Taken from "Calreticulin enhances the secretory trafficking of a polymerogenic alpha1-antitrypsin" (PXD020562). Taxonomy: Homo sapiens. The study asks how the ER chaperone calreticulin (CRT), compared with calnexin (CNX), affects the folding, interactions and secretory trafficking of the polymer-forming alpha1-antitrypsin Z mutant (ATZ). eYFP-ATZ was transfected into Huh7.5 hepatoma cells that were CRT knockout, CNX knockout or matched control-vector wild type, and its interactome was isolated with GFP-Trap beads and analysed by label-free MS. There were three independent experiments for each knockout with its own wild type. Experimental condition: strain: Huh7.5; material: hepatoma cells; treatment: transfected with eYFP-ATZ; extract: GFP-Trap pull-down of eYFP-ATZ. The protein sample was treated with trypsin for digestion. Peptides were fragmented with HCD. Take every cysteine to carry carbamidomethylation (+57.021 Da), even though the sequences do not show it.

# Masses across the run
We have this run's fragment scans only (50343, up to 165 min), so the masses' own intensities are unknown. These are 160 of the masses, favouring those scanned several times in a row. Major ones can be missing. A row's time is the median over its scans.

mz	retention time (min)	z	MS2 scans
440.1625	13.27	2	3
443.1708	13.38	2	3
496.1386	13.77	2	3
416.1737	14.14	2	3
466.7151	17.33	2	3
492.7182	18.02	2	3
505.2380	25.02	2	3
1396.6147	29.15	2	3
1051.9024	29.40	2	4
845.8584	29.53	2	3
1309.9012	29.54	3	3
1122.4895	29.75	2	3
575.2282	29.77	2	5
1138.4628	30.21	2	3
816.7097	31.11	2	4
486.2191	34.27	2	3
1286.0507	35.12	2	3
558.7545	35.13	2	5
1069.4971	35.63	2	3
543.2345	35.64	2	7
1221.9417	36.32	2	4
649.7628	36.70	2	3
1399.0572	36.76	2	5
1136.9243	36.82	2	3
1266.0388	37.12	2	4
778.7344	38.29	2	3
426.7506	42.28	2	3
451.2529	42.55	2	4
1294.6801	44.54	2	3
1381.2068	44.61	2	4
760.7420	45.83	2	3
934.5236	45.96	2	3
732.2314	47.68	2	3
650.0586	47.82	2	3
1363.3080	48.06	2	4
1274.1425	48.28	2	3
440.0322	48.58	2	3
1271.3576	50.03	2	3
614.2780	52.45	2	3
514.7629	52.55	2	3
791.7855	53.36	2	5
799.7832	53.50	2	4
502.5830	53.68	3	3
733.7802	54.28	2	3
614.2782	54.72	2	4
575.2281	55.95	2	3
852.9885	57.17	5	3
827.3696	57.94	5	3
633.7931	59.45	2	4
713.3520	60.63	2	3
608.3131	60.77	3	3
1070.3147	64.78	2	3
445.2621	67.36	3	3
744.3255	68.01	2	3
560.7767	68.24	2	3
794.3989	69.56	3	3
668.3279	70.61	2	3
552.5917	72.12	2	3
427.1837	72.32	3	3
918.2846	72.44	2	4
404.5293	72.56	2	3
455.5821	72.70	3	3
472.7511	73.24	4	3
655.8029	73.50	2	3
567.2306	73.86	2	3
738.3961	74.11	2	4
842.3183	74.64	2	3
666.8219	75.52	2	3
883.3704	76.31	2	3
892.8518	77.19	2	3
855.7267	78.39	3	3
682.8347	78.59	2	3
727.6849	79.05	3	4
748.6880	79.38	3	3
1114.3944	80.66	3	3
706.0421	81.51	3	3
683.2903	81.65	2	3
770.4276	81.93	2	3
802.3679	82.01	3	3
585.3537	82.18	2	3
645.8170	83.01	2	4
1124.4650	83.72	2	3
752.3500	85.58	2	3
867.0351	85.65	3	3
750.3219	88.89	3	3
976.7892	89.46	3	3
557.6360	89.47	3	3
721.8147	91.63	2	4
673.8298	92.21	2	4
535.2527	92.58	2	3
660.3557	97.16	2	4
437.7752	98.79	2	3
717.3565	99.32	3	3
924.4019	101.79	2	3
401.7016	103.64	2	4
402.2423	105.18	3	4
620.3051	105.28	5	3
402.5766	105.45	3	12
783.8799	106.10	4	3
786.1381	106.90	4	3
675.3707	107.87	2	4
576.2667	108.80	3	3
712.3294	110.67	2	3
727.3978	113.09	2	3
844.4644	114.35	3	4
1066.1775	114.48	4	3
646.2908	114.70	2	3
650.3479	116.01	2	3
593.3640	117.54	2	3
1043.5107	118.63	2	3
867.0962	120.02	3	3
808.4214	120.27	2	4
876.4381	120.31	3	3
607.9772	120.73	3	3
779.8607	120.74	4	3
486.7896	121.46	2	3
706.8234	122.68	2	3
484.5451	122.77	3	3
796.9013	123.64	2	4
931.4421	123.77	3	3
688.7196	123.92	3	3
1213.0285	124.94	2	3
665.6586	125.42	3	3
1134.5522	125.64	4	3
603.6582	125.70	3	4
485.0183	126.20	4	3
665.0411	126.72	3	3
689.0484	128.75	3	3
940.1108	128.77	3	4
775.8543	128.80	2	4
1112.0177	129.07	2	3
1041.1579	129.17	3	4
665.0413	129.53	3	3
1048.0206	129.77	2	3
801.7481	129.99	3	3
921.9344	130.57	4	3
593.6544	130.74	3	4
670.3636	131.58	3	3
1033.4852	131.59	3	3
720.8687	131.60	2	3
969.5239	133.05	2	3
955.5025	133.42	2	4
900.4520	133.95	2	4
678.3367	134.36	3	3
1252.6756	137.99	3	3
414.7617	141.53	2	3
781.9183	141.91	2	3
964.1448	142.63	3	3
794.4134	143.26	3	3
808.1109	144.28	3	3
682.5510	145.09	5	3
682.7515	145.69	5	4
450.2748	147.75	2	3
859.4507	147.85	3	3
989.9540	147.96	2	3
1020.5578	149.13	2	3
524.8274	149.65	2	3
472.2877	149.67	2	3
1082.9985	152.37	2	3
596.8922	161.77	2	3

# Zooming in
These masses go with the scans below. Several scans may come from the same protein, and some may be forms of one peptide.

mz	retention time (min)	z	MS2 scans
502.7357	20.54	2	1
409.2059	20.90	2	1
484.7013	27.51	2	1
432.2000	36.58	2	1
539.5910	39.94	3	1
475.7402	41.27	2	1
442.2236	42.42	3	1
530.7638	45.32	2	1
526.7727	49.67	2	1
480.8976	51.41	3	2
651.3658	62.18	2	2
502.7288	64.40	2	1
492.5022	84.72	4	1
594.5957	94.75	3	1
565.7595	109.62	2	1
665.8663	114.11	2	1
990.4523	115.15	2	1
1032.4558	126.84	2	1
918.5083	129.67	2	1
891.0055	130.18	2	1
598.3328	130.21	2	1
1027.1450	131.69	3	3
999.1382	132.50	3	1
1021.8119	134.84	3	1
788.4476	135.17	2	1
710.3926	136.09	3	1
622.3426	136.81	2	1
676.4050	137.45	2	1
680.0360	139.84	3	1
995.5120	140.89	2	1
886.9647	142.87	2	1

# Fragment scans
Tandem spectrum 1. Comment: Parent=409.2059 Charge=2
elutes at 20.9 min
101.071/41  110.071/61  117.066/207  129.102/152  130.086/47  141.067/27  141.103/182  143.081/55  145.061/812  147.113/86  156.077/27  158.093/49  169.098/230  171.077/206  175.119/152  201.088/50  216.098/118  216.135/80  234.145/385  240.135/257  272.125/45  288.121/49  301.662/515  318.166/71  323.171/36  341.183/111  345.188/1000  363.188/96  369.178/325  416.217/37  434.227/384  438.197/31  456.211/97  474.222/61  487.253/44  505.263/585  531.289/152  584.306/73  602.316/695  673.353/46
Proposed sequence: SGAPAAESK (confidence 99%)
Fragment assignments:
| m/z | ion |
|---|---|
| 117.07 | a2 |
| 129.10 | y1-H2O |
| 130.09 | y1-NH3 |
| 141.10 | int AP-CO |
| 143.08 | int AA |
| 145.06 | b2 |
| 147.11 | y1 |
| 169.10 | int AP |
| 201.09 | int AE |
| 216.10 | b3 |
| 216.14 | y2-H2O |
| 234.15 | y2 |
| 240.14 | int APA |
| 272.13 | int AAE |
| 288.12 | int AES |
| 301.66 | y6^2 |
| 363.19 | y3 |
| 369.18 | int PAAE |
| 416.22 | y4-H2O |
| 434.23 | y4 |
| 456.21 | int PAAES |
| 487.25 | y5-H2O |
| 505.26 | y5 |
| 584.31 | y6-H2O |
| 602.32 | y6 |
| 673.35 | y7 |

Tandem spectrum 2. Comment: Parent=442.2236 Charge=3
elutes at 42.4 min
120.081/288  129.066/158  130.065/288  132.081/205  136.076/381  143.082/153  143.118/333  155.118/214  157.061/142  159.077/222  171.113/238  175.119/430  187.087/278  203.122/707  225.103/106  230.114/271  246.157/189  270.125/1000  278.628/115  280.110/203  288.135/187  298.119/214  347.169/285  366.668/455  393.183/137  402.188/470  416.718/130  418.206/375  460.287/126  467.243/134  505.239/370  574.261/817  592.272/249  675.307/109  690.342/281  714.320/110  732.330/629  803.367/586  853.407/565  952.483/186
Proposed sequence: AAVMVYDDANKK (confidence 90%)
Fragment assignments:
| m/z | ion |
|---|---|
| 136.08 | immonium Y |
| 143.08 | b2 |
| 418.21 | y7-H2O^2 |
| 460.29 | y4 |
| 690.34 | y6 |
| 732.33 | b7-H2O |
| 853.41 | y7 |
| 952.48 | y8 |

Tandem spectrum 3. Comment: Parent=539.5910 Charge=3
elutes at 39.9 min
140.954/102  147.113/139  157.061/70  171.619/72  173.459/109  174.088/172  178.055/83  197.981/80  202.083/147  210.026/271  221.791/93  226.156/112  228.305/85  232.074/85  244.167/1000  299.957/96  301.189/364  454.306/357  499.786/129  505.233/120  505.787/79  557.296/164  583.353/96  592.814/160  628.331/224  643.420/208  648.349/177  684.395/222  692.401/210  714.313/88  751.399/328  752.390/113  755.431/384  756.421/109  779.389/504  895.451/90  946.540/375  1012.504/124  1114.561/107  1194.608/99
Proposed sequence: NSCAADDKATEPLPK (confidence 99%)
Fragment assignments:
| m/z | ion |
|---|---|
| 147.11 | y1 |
| 174.09 | a2 |
| 202.08 | b2 |
| 226.16 | y2-H2O |
| 232.07 | int CA |
| 244.17 | y2 |
| 301.19 | int KAT |
| 454.31 | y4 |
| 499.79 | y9^2 |
| 557.30 | y10^2 |
| 583.35 | y5 |
| 592.81 | y11^2 |
| 628.33 | y12^2 |
| 684.40 | y6 |
| 755.43 | y7 |

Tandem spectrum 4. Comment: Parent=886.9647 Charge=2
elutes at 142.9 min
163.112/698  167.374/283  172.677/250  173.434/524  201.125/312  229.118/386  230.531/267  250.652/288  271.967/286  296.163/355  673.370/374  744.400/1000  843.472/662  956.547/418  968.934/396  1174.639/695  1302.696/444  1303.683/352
Proposed sequence: DLIEQSMLVALEQAGR (confidence 90%)
Fragment assignments:
| m/z | ion |
|---|---|
| 201.13 | a2 |
| 229.12 | b2 |
| 673.37 | y6 |
| 744.40 | y7 |
| 843.47 | y8 |
| 956.55 | y9 |
| 1174.64 | y11 |
| 1302.70 | y12 |

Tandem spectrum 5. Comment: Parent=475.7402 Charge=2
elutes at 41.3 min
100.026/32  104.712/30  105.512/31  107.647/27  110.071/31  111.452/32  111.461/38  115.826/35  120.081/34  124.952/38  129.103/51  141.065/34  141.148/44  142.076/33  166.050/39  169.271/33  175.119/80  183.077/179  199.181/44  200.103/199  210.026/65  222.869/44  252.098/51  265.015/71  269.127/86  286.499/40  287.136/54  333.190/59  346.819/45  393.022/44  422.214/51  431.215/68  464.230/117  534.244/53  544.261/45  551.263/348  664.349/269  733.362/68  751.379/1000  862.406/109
Proposed sequence: AQSLSMGTR (confidence 99%)
Fragment assignments:
| m/z | ion |
|---|---|
| 175.12 | y1 |
| 183.08 | b2-NH3 |
| 200.10 | b2 |
| 269.13 | b3-H2O |
| 287.14 | b3 |
| 333.19 | y3 |
| 431.22 | y8-H2O^2 |
| 464.23 | y4 |
| 551.26 | y5 |
| 664.35 | y6 |
| 733.36 | y7-H2O |
| 751.38 | y7 |
| 862.41 | y8-NH3 |

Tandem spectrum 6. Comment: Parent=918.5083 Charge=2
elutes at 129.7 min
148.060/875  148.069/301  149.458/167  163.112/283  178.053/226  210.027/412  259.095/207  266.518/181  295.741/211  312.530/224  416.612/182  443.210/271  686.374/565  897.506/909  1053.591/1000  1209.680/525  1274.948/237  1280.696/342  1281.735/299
Proposed sequence: AIEEIAGVGVPELINSPK (confidence 90%)
Fragment assignments:
| m/z | ion |
|---|---|
| 443.21 | b4 |
| 897.51 | y8 |
| 1053.59 | y10 |
| 1209.68 | y12 |
| 1280.70 | y13 |

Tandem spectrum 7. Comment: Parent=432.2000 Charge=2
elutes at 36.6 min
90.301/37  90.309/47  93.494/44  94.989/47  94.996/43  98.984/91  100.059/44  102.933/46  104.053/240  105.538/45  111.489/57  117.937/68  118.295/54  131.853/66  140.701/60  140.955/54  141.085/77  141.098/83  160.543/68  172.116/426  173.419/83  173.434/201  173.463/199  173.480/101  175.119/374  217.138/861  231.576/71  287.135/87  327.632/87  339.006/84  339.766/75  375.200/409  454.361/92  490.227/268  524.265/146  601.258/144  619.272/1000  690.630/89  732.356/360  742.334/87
Proposed sequence: MIEDAER (confidence 99%)
Fragment assignments:
| m/z | ion |
|---|---|
| 104.05 | immonium M |
| 175.12 | y1 |
| 217.14 | a2 |
| 287.14 | y2-NH3 |
| 375.20 | y3 |
| 490.23 | y4 |
| 601.26 | y5-H2O |
| 619.27 | y5 |
| 732.36 | y6 |

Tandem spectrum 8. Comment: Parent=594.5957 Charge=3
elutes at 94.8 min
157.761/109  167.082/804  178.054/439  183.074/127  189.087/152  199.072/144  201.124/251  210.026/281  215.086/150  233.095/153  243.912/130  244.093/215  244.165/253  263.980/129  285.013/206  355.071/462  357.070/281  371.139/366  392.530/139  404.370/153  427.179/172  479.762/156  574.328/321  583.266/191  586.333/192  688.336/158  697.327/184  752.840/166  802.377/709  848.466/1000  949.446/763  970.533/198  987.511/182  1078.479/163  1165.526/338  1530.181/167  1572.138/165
Proposed sequence: no confident match

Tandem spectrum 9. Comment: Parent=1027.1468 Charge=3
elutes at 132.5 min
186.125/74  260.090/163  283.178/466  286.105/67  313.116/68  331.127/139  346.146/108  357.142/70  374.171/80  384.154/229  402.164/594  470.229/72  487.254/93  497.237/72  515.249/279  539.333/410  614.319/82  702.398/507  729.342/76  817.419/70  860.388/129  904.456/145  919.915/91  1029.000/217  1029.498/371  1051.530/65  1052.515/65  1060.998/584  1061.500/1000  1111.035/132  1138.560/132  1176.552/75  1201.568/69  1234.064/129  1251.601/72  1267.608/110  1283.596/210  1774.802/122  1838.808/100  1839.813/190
Proposed sequence: unidentified

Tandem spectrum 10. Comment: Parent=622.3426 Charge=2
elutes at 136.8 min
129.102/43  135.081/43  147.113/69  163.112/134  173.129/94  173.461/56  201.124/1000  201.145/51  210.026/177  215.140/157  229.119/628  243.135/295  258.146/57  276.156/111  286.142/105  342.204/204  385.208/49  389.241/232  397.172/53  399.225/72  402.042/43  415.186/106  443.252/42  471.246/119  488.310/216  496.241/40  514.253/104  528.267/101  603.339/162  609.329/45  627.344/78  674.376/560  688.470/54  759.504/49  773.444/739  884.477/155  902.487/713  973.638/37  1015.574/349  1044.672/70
Proposed sequence: DLLEVADVLEK (confidence 99%)
Fragment assignments:
| m/z | ion |
|---|---|
| 129.10 | y1-H2O |
| 147.11 | y1 |
| 201.12 | a2 |
| 215.14 | int LE-CO |
| 229.12 | b2 |
| 243.14 | int LE |
| 258.15 | y2-H2O |
| 276.16 | y2 |
| 286.14 | int VAD |
| 342.20 | b3 |
| 385.21 | int VADV |
| 389.24 | y3 |
| 399.23 | int ADVL |
| 415.19 | int EVAD |
| 443.25 | a4 |
| 471.25 | b4 |
| 488.31 | y4 |
| 603.34 | y5 |
| 674.38 | y6 |
| 773.44 | y7 |
| 884.48 | y8-H2O |
| 902.49 | y8 |
| 1015.57 | y9 |

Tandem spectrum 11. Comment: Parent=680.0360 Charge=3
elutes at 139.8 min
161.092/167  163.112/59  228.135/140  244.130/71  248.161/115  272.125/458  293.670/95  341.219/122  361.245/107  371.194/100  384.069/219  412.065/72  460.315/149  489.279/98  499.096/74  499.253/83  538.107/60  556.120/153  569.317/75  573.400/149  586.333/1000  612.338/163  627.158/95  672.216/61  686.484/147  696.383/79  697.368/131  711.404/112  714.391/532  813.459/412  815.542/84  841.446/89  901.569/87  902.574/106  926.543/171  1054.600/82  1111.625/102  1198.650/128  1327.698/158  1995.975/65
Proposed sequence: none found

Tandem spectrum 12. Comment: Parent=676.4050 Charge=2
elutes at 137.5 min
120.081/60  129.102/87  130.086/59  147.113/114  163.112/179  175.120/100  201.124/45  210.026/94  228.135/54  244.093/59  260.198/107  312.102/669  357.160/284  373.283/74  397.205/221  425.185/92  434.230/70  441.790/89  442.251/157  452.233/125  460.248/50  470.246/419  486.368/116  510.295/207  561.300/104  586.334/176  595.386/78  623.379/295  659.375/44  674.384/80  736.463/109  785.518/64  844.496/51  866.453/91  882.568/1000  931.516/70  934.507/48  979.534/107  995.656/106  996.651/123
Proposed sequence: CK(cr)IPALDLLIK (confidence 90%)
Fragment assignments:
| m/z | ion |
|---|---|
| 129.10 | y1-H2O |
| 130.09 | y1-NH3 |
| 147.11 | y1 |
| 260.20 | y2 |
| 357.16 | b2 |
| 373.28 | y3 |
| 441.79 | y8^2 |
| 442.25 | a3 |
| 452.23 | b3-H2O |
| 470.25 | b3 |
| 486.37 | y4 |
| 510.30 | int PALDL |
| 623.38 | int PALDLL |
| 785.52 | y7 |
| 866.45 | b7 |
| 882.57 | y8 |
| 979.53 | b8 |
| 995.66 | y9 |
| 996.65 | y9 M+1 |

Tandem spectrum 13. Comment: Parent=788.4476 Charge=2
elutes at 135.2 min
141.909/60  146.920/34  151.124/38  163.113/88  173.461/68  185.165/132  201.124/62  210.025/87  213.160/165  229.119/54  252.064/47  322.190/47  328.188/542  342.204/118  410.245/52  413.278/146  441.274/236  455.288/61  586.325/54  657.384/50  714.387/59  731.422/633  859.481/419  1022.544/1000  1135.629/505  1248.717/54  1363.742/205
Proposed sequence: VLDIIYQPQAIFR (confidence 99%)
Fragment assignments:
| m/z | ion |
|---|---|
| 185.17 | a2 |
| 201.12 | int LD-CO |
| 213.16 | b2 |
| 229.12 | int LD |
| 322.19 | y2 |
| 328.19 | b3 |
| 342.20 | int LDI |
| 413.28 | a4 |
| 441.27 | b4 |
| 455.29 | int LDII |
| 731.42 | y6 |
| 859.48 | y7 |
| 1022.54 | y8 |
| 1135.63 | y9 |
| 1248.72 | y10 |
| 1363.74 | y11 |

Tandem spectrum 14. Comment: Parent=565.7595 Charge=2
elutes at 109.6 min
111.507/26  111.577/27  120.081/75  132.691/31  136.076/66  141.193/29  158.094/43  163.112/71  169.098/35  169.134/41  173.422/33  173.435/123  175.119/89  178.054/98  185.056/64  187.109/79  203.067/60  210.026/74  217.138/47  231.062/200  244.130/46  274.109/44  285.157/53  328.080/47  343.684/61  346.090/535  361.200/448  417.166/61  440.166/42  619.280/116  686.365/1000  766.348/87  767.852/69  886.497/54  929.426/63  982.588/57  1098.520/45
Proposed sequence: DDDVPLDWR (confidence 99%)
Fragment assignments:
| m/z | ion |
|---|---|
| 158.09 | y1-NH3 |
| 175.12 | y1 |
| 203.07 | a2 |
| 231.06 | b2 |
| 328.08 | b3-H2O |
| 343.68 | y5^2 |
| 346.09 | b3 |
| 361.20 | y2 |
| 686.37 | y5 |

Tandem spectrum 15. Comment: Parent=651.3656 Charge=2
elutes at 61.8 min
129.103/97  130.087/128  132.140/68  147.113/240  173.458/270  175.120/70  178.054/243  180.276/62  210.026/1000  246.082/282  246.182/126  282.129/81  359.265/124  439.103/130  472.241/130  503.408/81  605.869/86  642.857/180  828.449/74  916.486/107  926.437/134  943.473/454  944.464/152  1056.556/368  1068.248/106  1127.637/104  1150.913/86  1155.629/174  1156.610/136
Proposed sequence: RVGVPSTMDLVK (confidence 90%)
Fragment assignments:
| m/z | ion |
|---|---|
| 129.10 | y1-H2O |
| 130.09 | y1-NH3 |
| 147.11 | y1 |
| 246.18 | y2 |
| 359.27 | y3 |
| 472.24 | b9^2 |
| 642.86 | p-NH3^2 |
| 828.45 | b8 |
| 926.44 | b9-NH3 |
| 943.47 | b9 |
| 1056.56 | b10 |
| 1127.64 | y11-H2O |
| 1155.63 | b11 |

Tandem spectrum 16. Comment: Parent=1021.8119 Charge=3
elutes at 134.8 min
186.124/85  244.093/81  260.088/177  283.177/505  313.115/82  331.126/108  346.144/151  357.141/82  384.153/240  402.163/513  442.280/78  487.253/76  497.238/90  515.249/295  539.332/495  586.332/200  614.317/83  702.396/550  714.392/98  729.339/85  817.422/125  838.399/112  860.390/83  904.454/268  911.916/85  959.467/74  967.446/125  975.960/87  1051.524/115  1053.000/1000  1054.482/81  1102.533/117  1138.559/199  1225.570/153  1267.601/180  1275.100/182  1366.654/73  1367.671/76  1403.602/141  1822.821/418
Proposed sequence: unassigned

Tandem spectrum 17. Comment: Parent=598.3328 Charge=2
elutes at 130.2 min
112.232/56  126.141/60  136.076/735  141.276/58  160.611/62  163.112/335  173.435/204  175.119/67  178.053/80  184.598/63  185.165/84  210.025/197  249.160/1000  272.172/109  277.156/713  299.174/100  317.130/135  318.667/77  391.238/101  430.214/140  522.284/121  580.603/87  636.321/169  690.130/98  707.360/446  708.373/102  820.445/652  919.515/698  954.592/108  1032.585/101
Proposed sequence: YLVLANMLMK (confidence 99%)
Fragment assignments:
| m/z | ion |
|---|---|
| 136.08 | immonium Y |
| 249.16 | a2 |
| 277.16 | b2 |
| 299.17 | int LAN |
| 317.13 | int ANM |
| 318.67 | y5^2 |
| 391.24 | y3 |
| 430.21 | int LANM |
| 522.28 | y4 |
| 636.32 | y5 |
| 707.36 | y6 |
| 820.45 | y7 |
| 919.52 | y8 |
| 1032.59 | y9 |

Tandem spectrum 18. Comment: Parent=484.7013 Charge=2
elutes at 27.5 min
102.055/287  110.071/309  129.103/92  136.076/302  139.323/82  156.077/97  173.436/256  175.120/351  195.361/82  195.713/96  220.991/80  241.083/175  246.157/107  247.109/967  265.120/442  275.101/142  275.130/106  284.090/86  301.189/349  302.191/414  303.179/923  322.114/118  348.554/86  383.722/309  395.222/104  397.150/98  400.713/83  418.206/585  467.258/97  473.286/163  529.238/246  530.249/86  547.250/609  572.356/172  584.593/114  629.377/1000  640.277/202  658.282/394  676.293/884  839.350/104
Proposed sequence: EYEEDGAR (confidence 99%)
Fragment assignments:
| m/z | ion |
|---|---|
| 102.06 | a1 |
| 136.08 | immonium Y |
| 175.12 | y1 |
| 246.16 | y2 |
| 265.12 | a2 |
| 275.10 | b2-H2O |
| 303.18 | y3 |
| 418.21 | y4 |
| 529.24 | y5-H2O |
| 547.25 | y5 |
| 658.28 | y6-H2O |
| 676.29 | y6 |
| 839.35 | y7 |

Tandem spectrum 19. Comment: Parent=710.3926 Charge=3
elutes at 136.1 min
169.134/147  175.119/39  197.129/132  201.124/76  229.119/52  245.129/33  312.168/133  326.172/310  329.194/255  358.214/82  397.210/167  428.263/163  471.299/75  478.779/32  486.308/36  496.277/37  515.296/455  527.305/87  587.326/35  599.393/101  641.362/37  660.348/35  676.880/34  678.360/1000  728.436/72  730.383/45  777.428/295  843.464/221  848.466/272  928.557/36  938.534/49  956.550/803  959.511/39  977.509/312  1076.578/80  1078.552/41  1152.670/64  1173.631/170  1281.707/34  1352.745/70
Proposed sequence: DLEKPFLLPVEAVYSVPGR (confidence 99%)
Fragment assignments:
| m/z | ion |
|---|---|
| 169.13 | int PV-CO |
| 175.12 | y1 |
| 197.13 | int PV |
| 201.12 | a2 |
| 229.12 | b2 |
| 245.13 | int PF |
| 312.17 | y3-NH3 |
| 326.17 | int PVE |
| 329.19 | y3 |
| 358.21 | int PFL |
| 397.21 | int PVEA |
| 428.26 | y4 |
| 471.30 | int PFLL |
| 478.78 | b8^2 |
| 486.31 | int KPFL |
| 496.28 | int PVEAV |
| 515.30 | y5 |
| 527.31 | b9^2 |
| 641.36 | b11^2 |
| 660.35 | y6-H2O |
| 676.88 | b12^2 |
| 678.36 | y6 |
| 730.38 | b6 |
| 777.43 | y7 |
| 843.46 | b7 |
| 848.47 | y8 |
| 928.56 | a8 |
| 938.53 | b8-H2O |
| 956.55 | b8 |
| 977.51 | y9 |
| 1076.58 | y10 |
| 1152.67 | b10 |
| 1173.63 | y11 |
| 1281.71 | b11 |
| 1352.75 | b12 |

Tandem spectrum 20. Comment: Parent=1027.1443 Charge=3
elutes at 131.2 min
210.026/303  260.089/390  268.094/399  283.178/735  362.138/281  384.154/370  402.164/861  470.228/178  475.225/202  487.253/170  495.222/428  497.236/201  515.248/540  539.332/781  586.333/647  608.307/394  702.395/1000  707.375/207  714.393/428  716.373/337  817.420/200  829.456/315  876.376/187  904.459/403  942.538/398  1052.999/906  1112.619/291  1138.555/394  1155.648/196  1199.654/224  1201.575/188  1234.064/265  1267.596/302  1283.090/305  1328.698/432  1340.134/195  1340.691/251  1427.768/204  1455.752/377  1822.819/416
Proposed sequence: no peptide assigned

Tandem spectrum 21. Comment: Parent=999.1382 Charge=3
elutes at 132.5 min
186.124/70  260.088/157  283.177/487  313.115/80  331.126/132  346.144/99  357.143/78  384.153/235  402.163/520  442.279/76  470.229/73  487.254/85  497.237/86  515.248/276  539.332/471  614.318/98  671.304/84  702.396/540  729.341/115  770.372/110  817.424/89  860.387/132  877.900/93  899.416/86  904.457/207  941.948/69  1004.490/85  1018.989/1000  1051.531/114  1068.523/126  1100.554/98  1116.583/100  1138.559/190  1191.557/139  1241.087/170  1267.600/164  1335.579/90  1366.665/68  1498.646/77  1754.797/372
Proposed sequence: SGDAAIVDMVPGKPMCVESFSDYPPLGR (confidence 99%)
Fragment assignments:
| m/z | ion |
|---|---|
| 186.12 | int GK |
| 260.09 | b3 |
| 283.18 | int PGK |
| 313.12 | b4-H2O |
| 331.13 | b4 |
| 346.14 | int VDM |
| 384.15 | b5-H2O |
| 402.16 | b5 |
| 442.28 | y4 |
| 487.25 | a6 |
| 497.24 | b6-H2O |
| 515.25 | b6 |
| 539.33 | y5 |
| 614.32 | b7 |
| 671.30 | int PGKPMC |
| 702.40 | y6 |
| 729.34 | b8 |
| 817.42 | y7 |
| 860.39 | b9 |
| 877.90 | y15^2 |
| 904.46 | y8 |
| 941.95 | y16^2 |
| 1018.99 | y18^2 |
| 1051.53 | y9 |
| 1068.52 | y19^2 |
| 1138.56 | y10 |
| 1191.56 | y21^2 |
| 1241.09 | y22^2 |
| 1267.60 | y11 |
| 1366.67 | y12 |
| 1754.80 | y15 |

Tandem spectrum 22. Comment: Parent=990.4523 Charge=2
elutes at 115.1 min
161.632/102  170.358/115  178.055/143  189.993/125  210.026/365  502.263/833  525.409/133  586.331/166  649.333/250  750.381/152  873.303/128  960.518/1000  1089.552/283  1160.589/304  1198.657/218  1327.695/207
Proposed sequence: SSGDGTEWAEPITFPSGGGK (confidence 90%)
Fragment assignments:
| m/z | ion |
|---|---|
| 502.26 | y6 |
| 649.33 | y7 |
| 750.38 | y8 |
| 960.52 | y10 |
| 1089.55 | y11 |
| 1160.59 | y12 |

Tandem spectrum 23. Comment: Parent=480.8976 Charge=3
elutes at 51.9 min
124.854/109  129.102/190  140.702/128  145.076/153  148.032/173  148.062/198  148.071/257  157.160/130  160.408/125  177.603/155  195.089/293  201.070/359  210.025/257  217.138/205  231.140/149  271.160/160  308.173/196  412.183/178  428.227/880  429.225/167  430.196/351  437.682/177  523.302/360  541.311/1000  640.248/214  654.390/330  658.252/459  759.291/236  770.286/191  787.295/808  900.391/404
Proposed sequence: not identified

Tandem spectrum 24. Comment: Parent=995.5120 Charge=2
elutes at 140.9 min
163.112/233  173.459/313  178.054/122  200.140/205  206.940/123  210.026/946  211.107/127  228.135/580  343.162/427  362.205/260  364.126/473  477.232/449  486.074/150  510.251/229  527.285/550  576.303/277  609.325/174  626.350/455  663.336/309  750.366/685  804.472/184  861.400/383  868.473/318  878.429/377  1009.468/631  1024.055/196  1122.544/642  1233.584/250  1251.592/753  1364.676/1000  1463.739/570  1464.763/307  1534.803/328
Proposed sequence: NLDLAVLELMQSSVDNTK (confidence 99%)
Fragment assignments:
| m/z | ion |
|---|---|
| 200.14 | a2 |
| 211.11 | b2-NH3 |
| 228.14 | b2 |
| 343.16 | b3 |
| 362.21 | y3 |
| 477.23 | y4 |
| 510.25 | b5-NH3 |
| 527.29 | b5 |
| 576.30 | y5 |
| 609.33 | b6-NH3 |
| 626.35 | b6 |
| 663.34 | y6 |
| 750.37 | y7 |
| 861.40 | y8-NH3 |
| 868.47 | b8 |
| 878.43 | y8 |
| 1009.47 | y9 |
| 1122.54 | y10 |
| 1233.58 | y11-H2O |
| 1251.59 | y11 |
| 1364.68 | y12 |
| 1463.74 | y13 |
| 1534.80 | y14 |

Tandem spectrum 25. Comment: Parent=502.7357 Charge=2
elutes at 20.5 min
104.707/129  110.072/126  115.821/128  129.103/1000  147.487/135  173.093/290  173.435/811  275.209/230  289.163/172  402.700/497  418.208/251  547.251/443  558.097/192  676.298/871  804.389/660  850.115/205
Proposed sequence: AEKEEENR (confidence 99%)
Fragment assignments:
| m/z | ion |
|---|---|
| 173.09 | a2 |
| 289.16 | y2 |
| 402.70 | y6^2 |
| 418.21 | y3 |
| 547.25 | y4 |
| 676.30 | y5 |
| 804.39 | y6 |

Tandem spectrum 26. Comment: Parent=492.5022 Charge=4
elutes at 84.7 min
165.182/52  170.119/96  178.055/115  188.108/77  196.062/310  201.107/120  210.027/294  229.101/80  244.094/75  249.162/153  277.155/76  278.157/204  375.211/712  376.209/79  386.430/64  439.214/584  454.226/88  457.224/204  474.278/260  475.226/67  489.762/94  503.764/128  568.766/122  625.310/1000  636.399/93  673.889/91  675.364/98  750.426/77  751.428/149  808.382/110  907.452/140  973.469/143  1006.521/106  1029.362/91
Proposed sequence: LYEQHHVVQDMLVPMK (confidence 99%)
Fragment assignments:
| m/z | ion |
|---|---|
| 188.11 | y3^2 |
| 201.11 | int PM-CO |
| 229.10 | int PM |
| 244.09 | int QD |
| 249.16 | a2 |
| 277.16 | b2 |
| 278.16 | y2 |
| 375.21 | y3 |
| 454.23 | b7^2 |
| 474.28 | y4 |
| 503.76 | b8^2 |
| 625.31 | b10^2 |
| 808.38 | b6 |
| 907.45 | b7 |
| 1006.52 | b8 |

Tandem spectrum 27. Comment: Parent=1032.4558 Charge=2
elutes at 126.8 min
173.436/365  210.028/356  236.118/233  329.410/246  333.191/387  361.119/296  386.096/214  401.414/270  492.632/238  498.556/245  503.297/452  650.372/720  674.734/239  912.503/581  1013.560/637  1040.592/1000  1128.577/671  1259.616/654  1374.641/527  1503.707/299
Proposed sequence: VTMNDEDMDTYVFAVGTR (confidence 99%)
Fragment assignments:
| m/z | ion |
|---|---|
| 333.19 | y3 |
| 361.12 | int MND |
| 503.30 | y5 |
| 650.37 | y6 |
| 912.50 | y8 |
| 1013.56 | y9 |
| 1128.58 | y10 |
| 1259.62 | y11 |
| 1374.64 | y12 |
| 1503.71 | y13 |

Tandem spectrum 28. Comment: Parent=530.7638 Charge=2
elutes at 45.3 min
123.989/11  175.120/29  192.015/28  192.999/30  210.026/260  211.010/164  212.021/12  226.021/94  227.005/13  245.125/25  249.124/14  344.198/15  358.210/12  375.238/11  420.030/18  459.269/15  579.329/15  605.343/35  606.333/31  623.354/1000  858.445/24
Proposed sequence: MAGDQVANVR (confidence 90%)
Fragment assignments:
| m/z | ion |
|---|---|
| 175.12 | y1 |
| 459.27 | y4 |
| 858.45 | y8 |

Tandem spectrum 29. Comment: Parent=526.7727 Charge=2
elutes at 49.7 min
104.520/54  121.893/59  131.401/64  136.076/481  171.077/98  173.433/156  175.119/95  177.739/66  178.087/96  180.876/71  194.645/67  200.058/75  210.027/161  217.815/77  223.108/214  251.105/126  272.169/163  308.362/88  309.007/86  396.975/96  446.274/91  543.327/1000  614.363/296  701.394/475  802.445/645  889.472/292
Proposed sequence: YSTSAPAISR (confidence 99%)
Fragment assignments:
| m/z | ion |
|---|---|
| 136.08 | immonium Y |
| 175.12 | y1 |
| 223.11 | a2 |
| 251.11 | b2 |
| 272.17 | y5^2 |
| 446.27 | y4 |
| 543.33 | y5 |
| 614.36 | y6 |
| 701.39 | y7 |
| 802.45 | y8 |
| 889.47 | y9 |

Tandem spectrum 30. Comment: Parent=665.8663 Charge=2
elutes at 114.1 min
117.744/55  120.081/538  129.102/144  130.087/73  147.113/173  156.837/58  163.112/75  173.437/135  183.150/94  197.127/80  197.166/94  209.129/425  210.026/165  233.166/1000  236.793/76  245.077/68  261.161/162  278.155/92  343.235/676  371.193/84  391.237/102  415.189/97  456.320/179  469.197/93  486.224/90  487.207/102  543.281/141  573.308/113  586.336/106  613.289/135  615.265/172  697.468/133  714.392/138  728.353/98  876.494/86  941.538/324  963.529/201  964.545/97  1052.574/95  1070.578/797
Proposed sequence: FIEDELQIPVK (confidence 99%)
Fragment assignments:
| m/z | ion |
|---|---|
| 120.08 | immonium F |
| 129.10 | y1-H2O |
| 130.09 | y1-NH3 |
| 147.11 | y1 |
| 197.13 | int PV |
| 233.17 | a2 |
| 245.08 | int ED |
| 261.16 | b2 |
| 343.24 | y3 |
| 371.19 | int ELQ |
| 456.32 | y4 |
| 486.22 | int DELQ |
| 487.21 | int IEDE |
| 697.47 | y6 |
| 941.54 | y8 |
| 1052.57 | y9-H2O |
| 1070.58 | y9 |

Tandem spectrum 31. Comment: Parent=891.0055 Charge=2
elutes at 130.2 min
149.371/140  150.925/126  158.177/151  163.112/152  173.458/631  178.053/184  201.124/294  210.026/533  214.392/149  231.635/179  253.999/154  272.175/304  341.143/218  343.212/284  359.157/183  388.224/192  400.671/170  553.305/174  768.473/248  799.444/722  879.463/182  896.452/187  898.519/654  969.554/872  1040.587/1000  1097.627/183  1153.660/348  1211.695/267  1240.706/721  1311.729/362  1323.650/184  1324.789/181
Proposed sequence: LSLNAELQLDRQKPR (confidence 90%)
Fragment assignments:
| m/z | ion |
|---|---|
| 201.12 | b2 |
| 272.18 | y2 |
| 799.44 | y6 |
| 1040.59 | y8 |
| 1153.66 | y9 |

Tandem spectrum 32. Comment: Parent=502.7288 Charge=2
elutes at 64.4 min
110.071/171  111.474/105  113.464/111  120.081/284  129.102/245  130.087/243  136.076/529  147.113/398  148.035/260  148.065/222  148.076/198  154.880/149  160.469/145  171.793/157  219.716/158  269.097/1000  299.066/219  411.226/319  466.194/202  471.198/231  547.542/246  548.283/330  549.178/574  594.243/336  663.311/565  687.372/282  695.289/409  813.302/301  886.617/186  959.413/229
Proposed sequence: unknown

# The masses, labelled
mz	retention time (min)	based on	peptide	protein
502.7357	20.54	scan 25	AEKEEENR	DBNL
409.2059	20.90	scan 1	SGAPAAESK	PHPT1
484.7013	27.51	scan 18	EYEEDGAR	ACTR1A
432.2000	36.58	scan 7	MIEDAER	CBS
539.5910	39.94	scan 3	NSCAADDKATEPLPK	GATM
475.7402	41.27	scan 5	AQSLSMGTR	AASS
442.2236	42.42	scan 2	AAVMVYDDANKK	ENAH
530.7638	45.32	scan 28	MAGDQVANVR	PPP2R1B
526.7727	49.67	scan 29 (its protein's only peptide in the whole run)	YSTSAPAISR	CLDN6 (rests on one peptide)
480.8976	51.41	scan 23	no label	-
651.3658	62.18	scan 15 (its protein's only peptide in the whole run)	RVGVPSTMDLVK	DDX50 (rests on one peptide)
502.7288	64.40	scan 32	no label	-
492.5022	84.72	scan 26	LYEQHHVVQDMLVPMK	DHCR24
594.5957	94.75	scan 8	no label	-
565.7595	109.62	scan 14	DDDVPLDWR	PAPSS2
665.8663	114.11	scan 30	FIEDELQIPVK	ADSS2
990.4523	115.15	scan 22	SSGDGTEWAEPITFPSGGGK	a variant or close relative of STRN3
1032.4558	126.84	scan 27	VTMNDEDMDTYVFAVGTR	CCDC47
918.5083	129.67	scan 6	AIEEIAGVGVPELINSPK	FANCD2
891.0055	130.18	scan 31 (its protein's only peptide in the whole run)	LSLNAELQLDRQKPR	ITGA2B (rests on one peptide)
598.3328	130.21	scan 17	YLVLANMLMK	COPS2
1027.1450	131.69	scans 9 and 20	no label	-
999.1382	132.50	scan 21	SGDAAIVDMVPGKPMCVESFSDYPPLGR	EEF1A1 (or a close relative)
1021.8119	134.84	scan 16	no label	-
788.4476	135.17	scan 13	VLDIIYQPQAIFR	NLE1
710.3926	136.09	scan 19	DLEKPFLLPVEAVYSVPGR	TUFM
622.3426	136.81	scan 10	DLLEVADVLEK	GRPEL1
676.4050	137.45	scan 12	CK(cr)IPALDLLIK	PRKDC
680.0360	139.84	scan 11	no label	-
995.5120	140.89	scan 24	NLDLAVLELMQSSVDNTK	PRKDC
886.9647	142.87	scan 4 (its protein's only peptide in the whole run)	DLIEQSMLVALEQAGR	OTUD7B (rests on one peptide)

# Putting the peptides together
- Scans 12 and 24: 2 peptides of DNA-dependent protein kinase catalytic subunit (PRKDC, P78527). These scans cover residues 123-133 and 1574-1591 of its 4128 residues.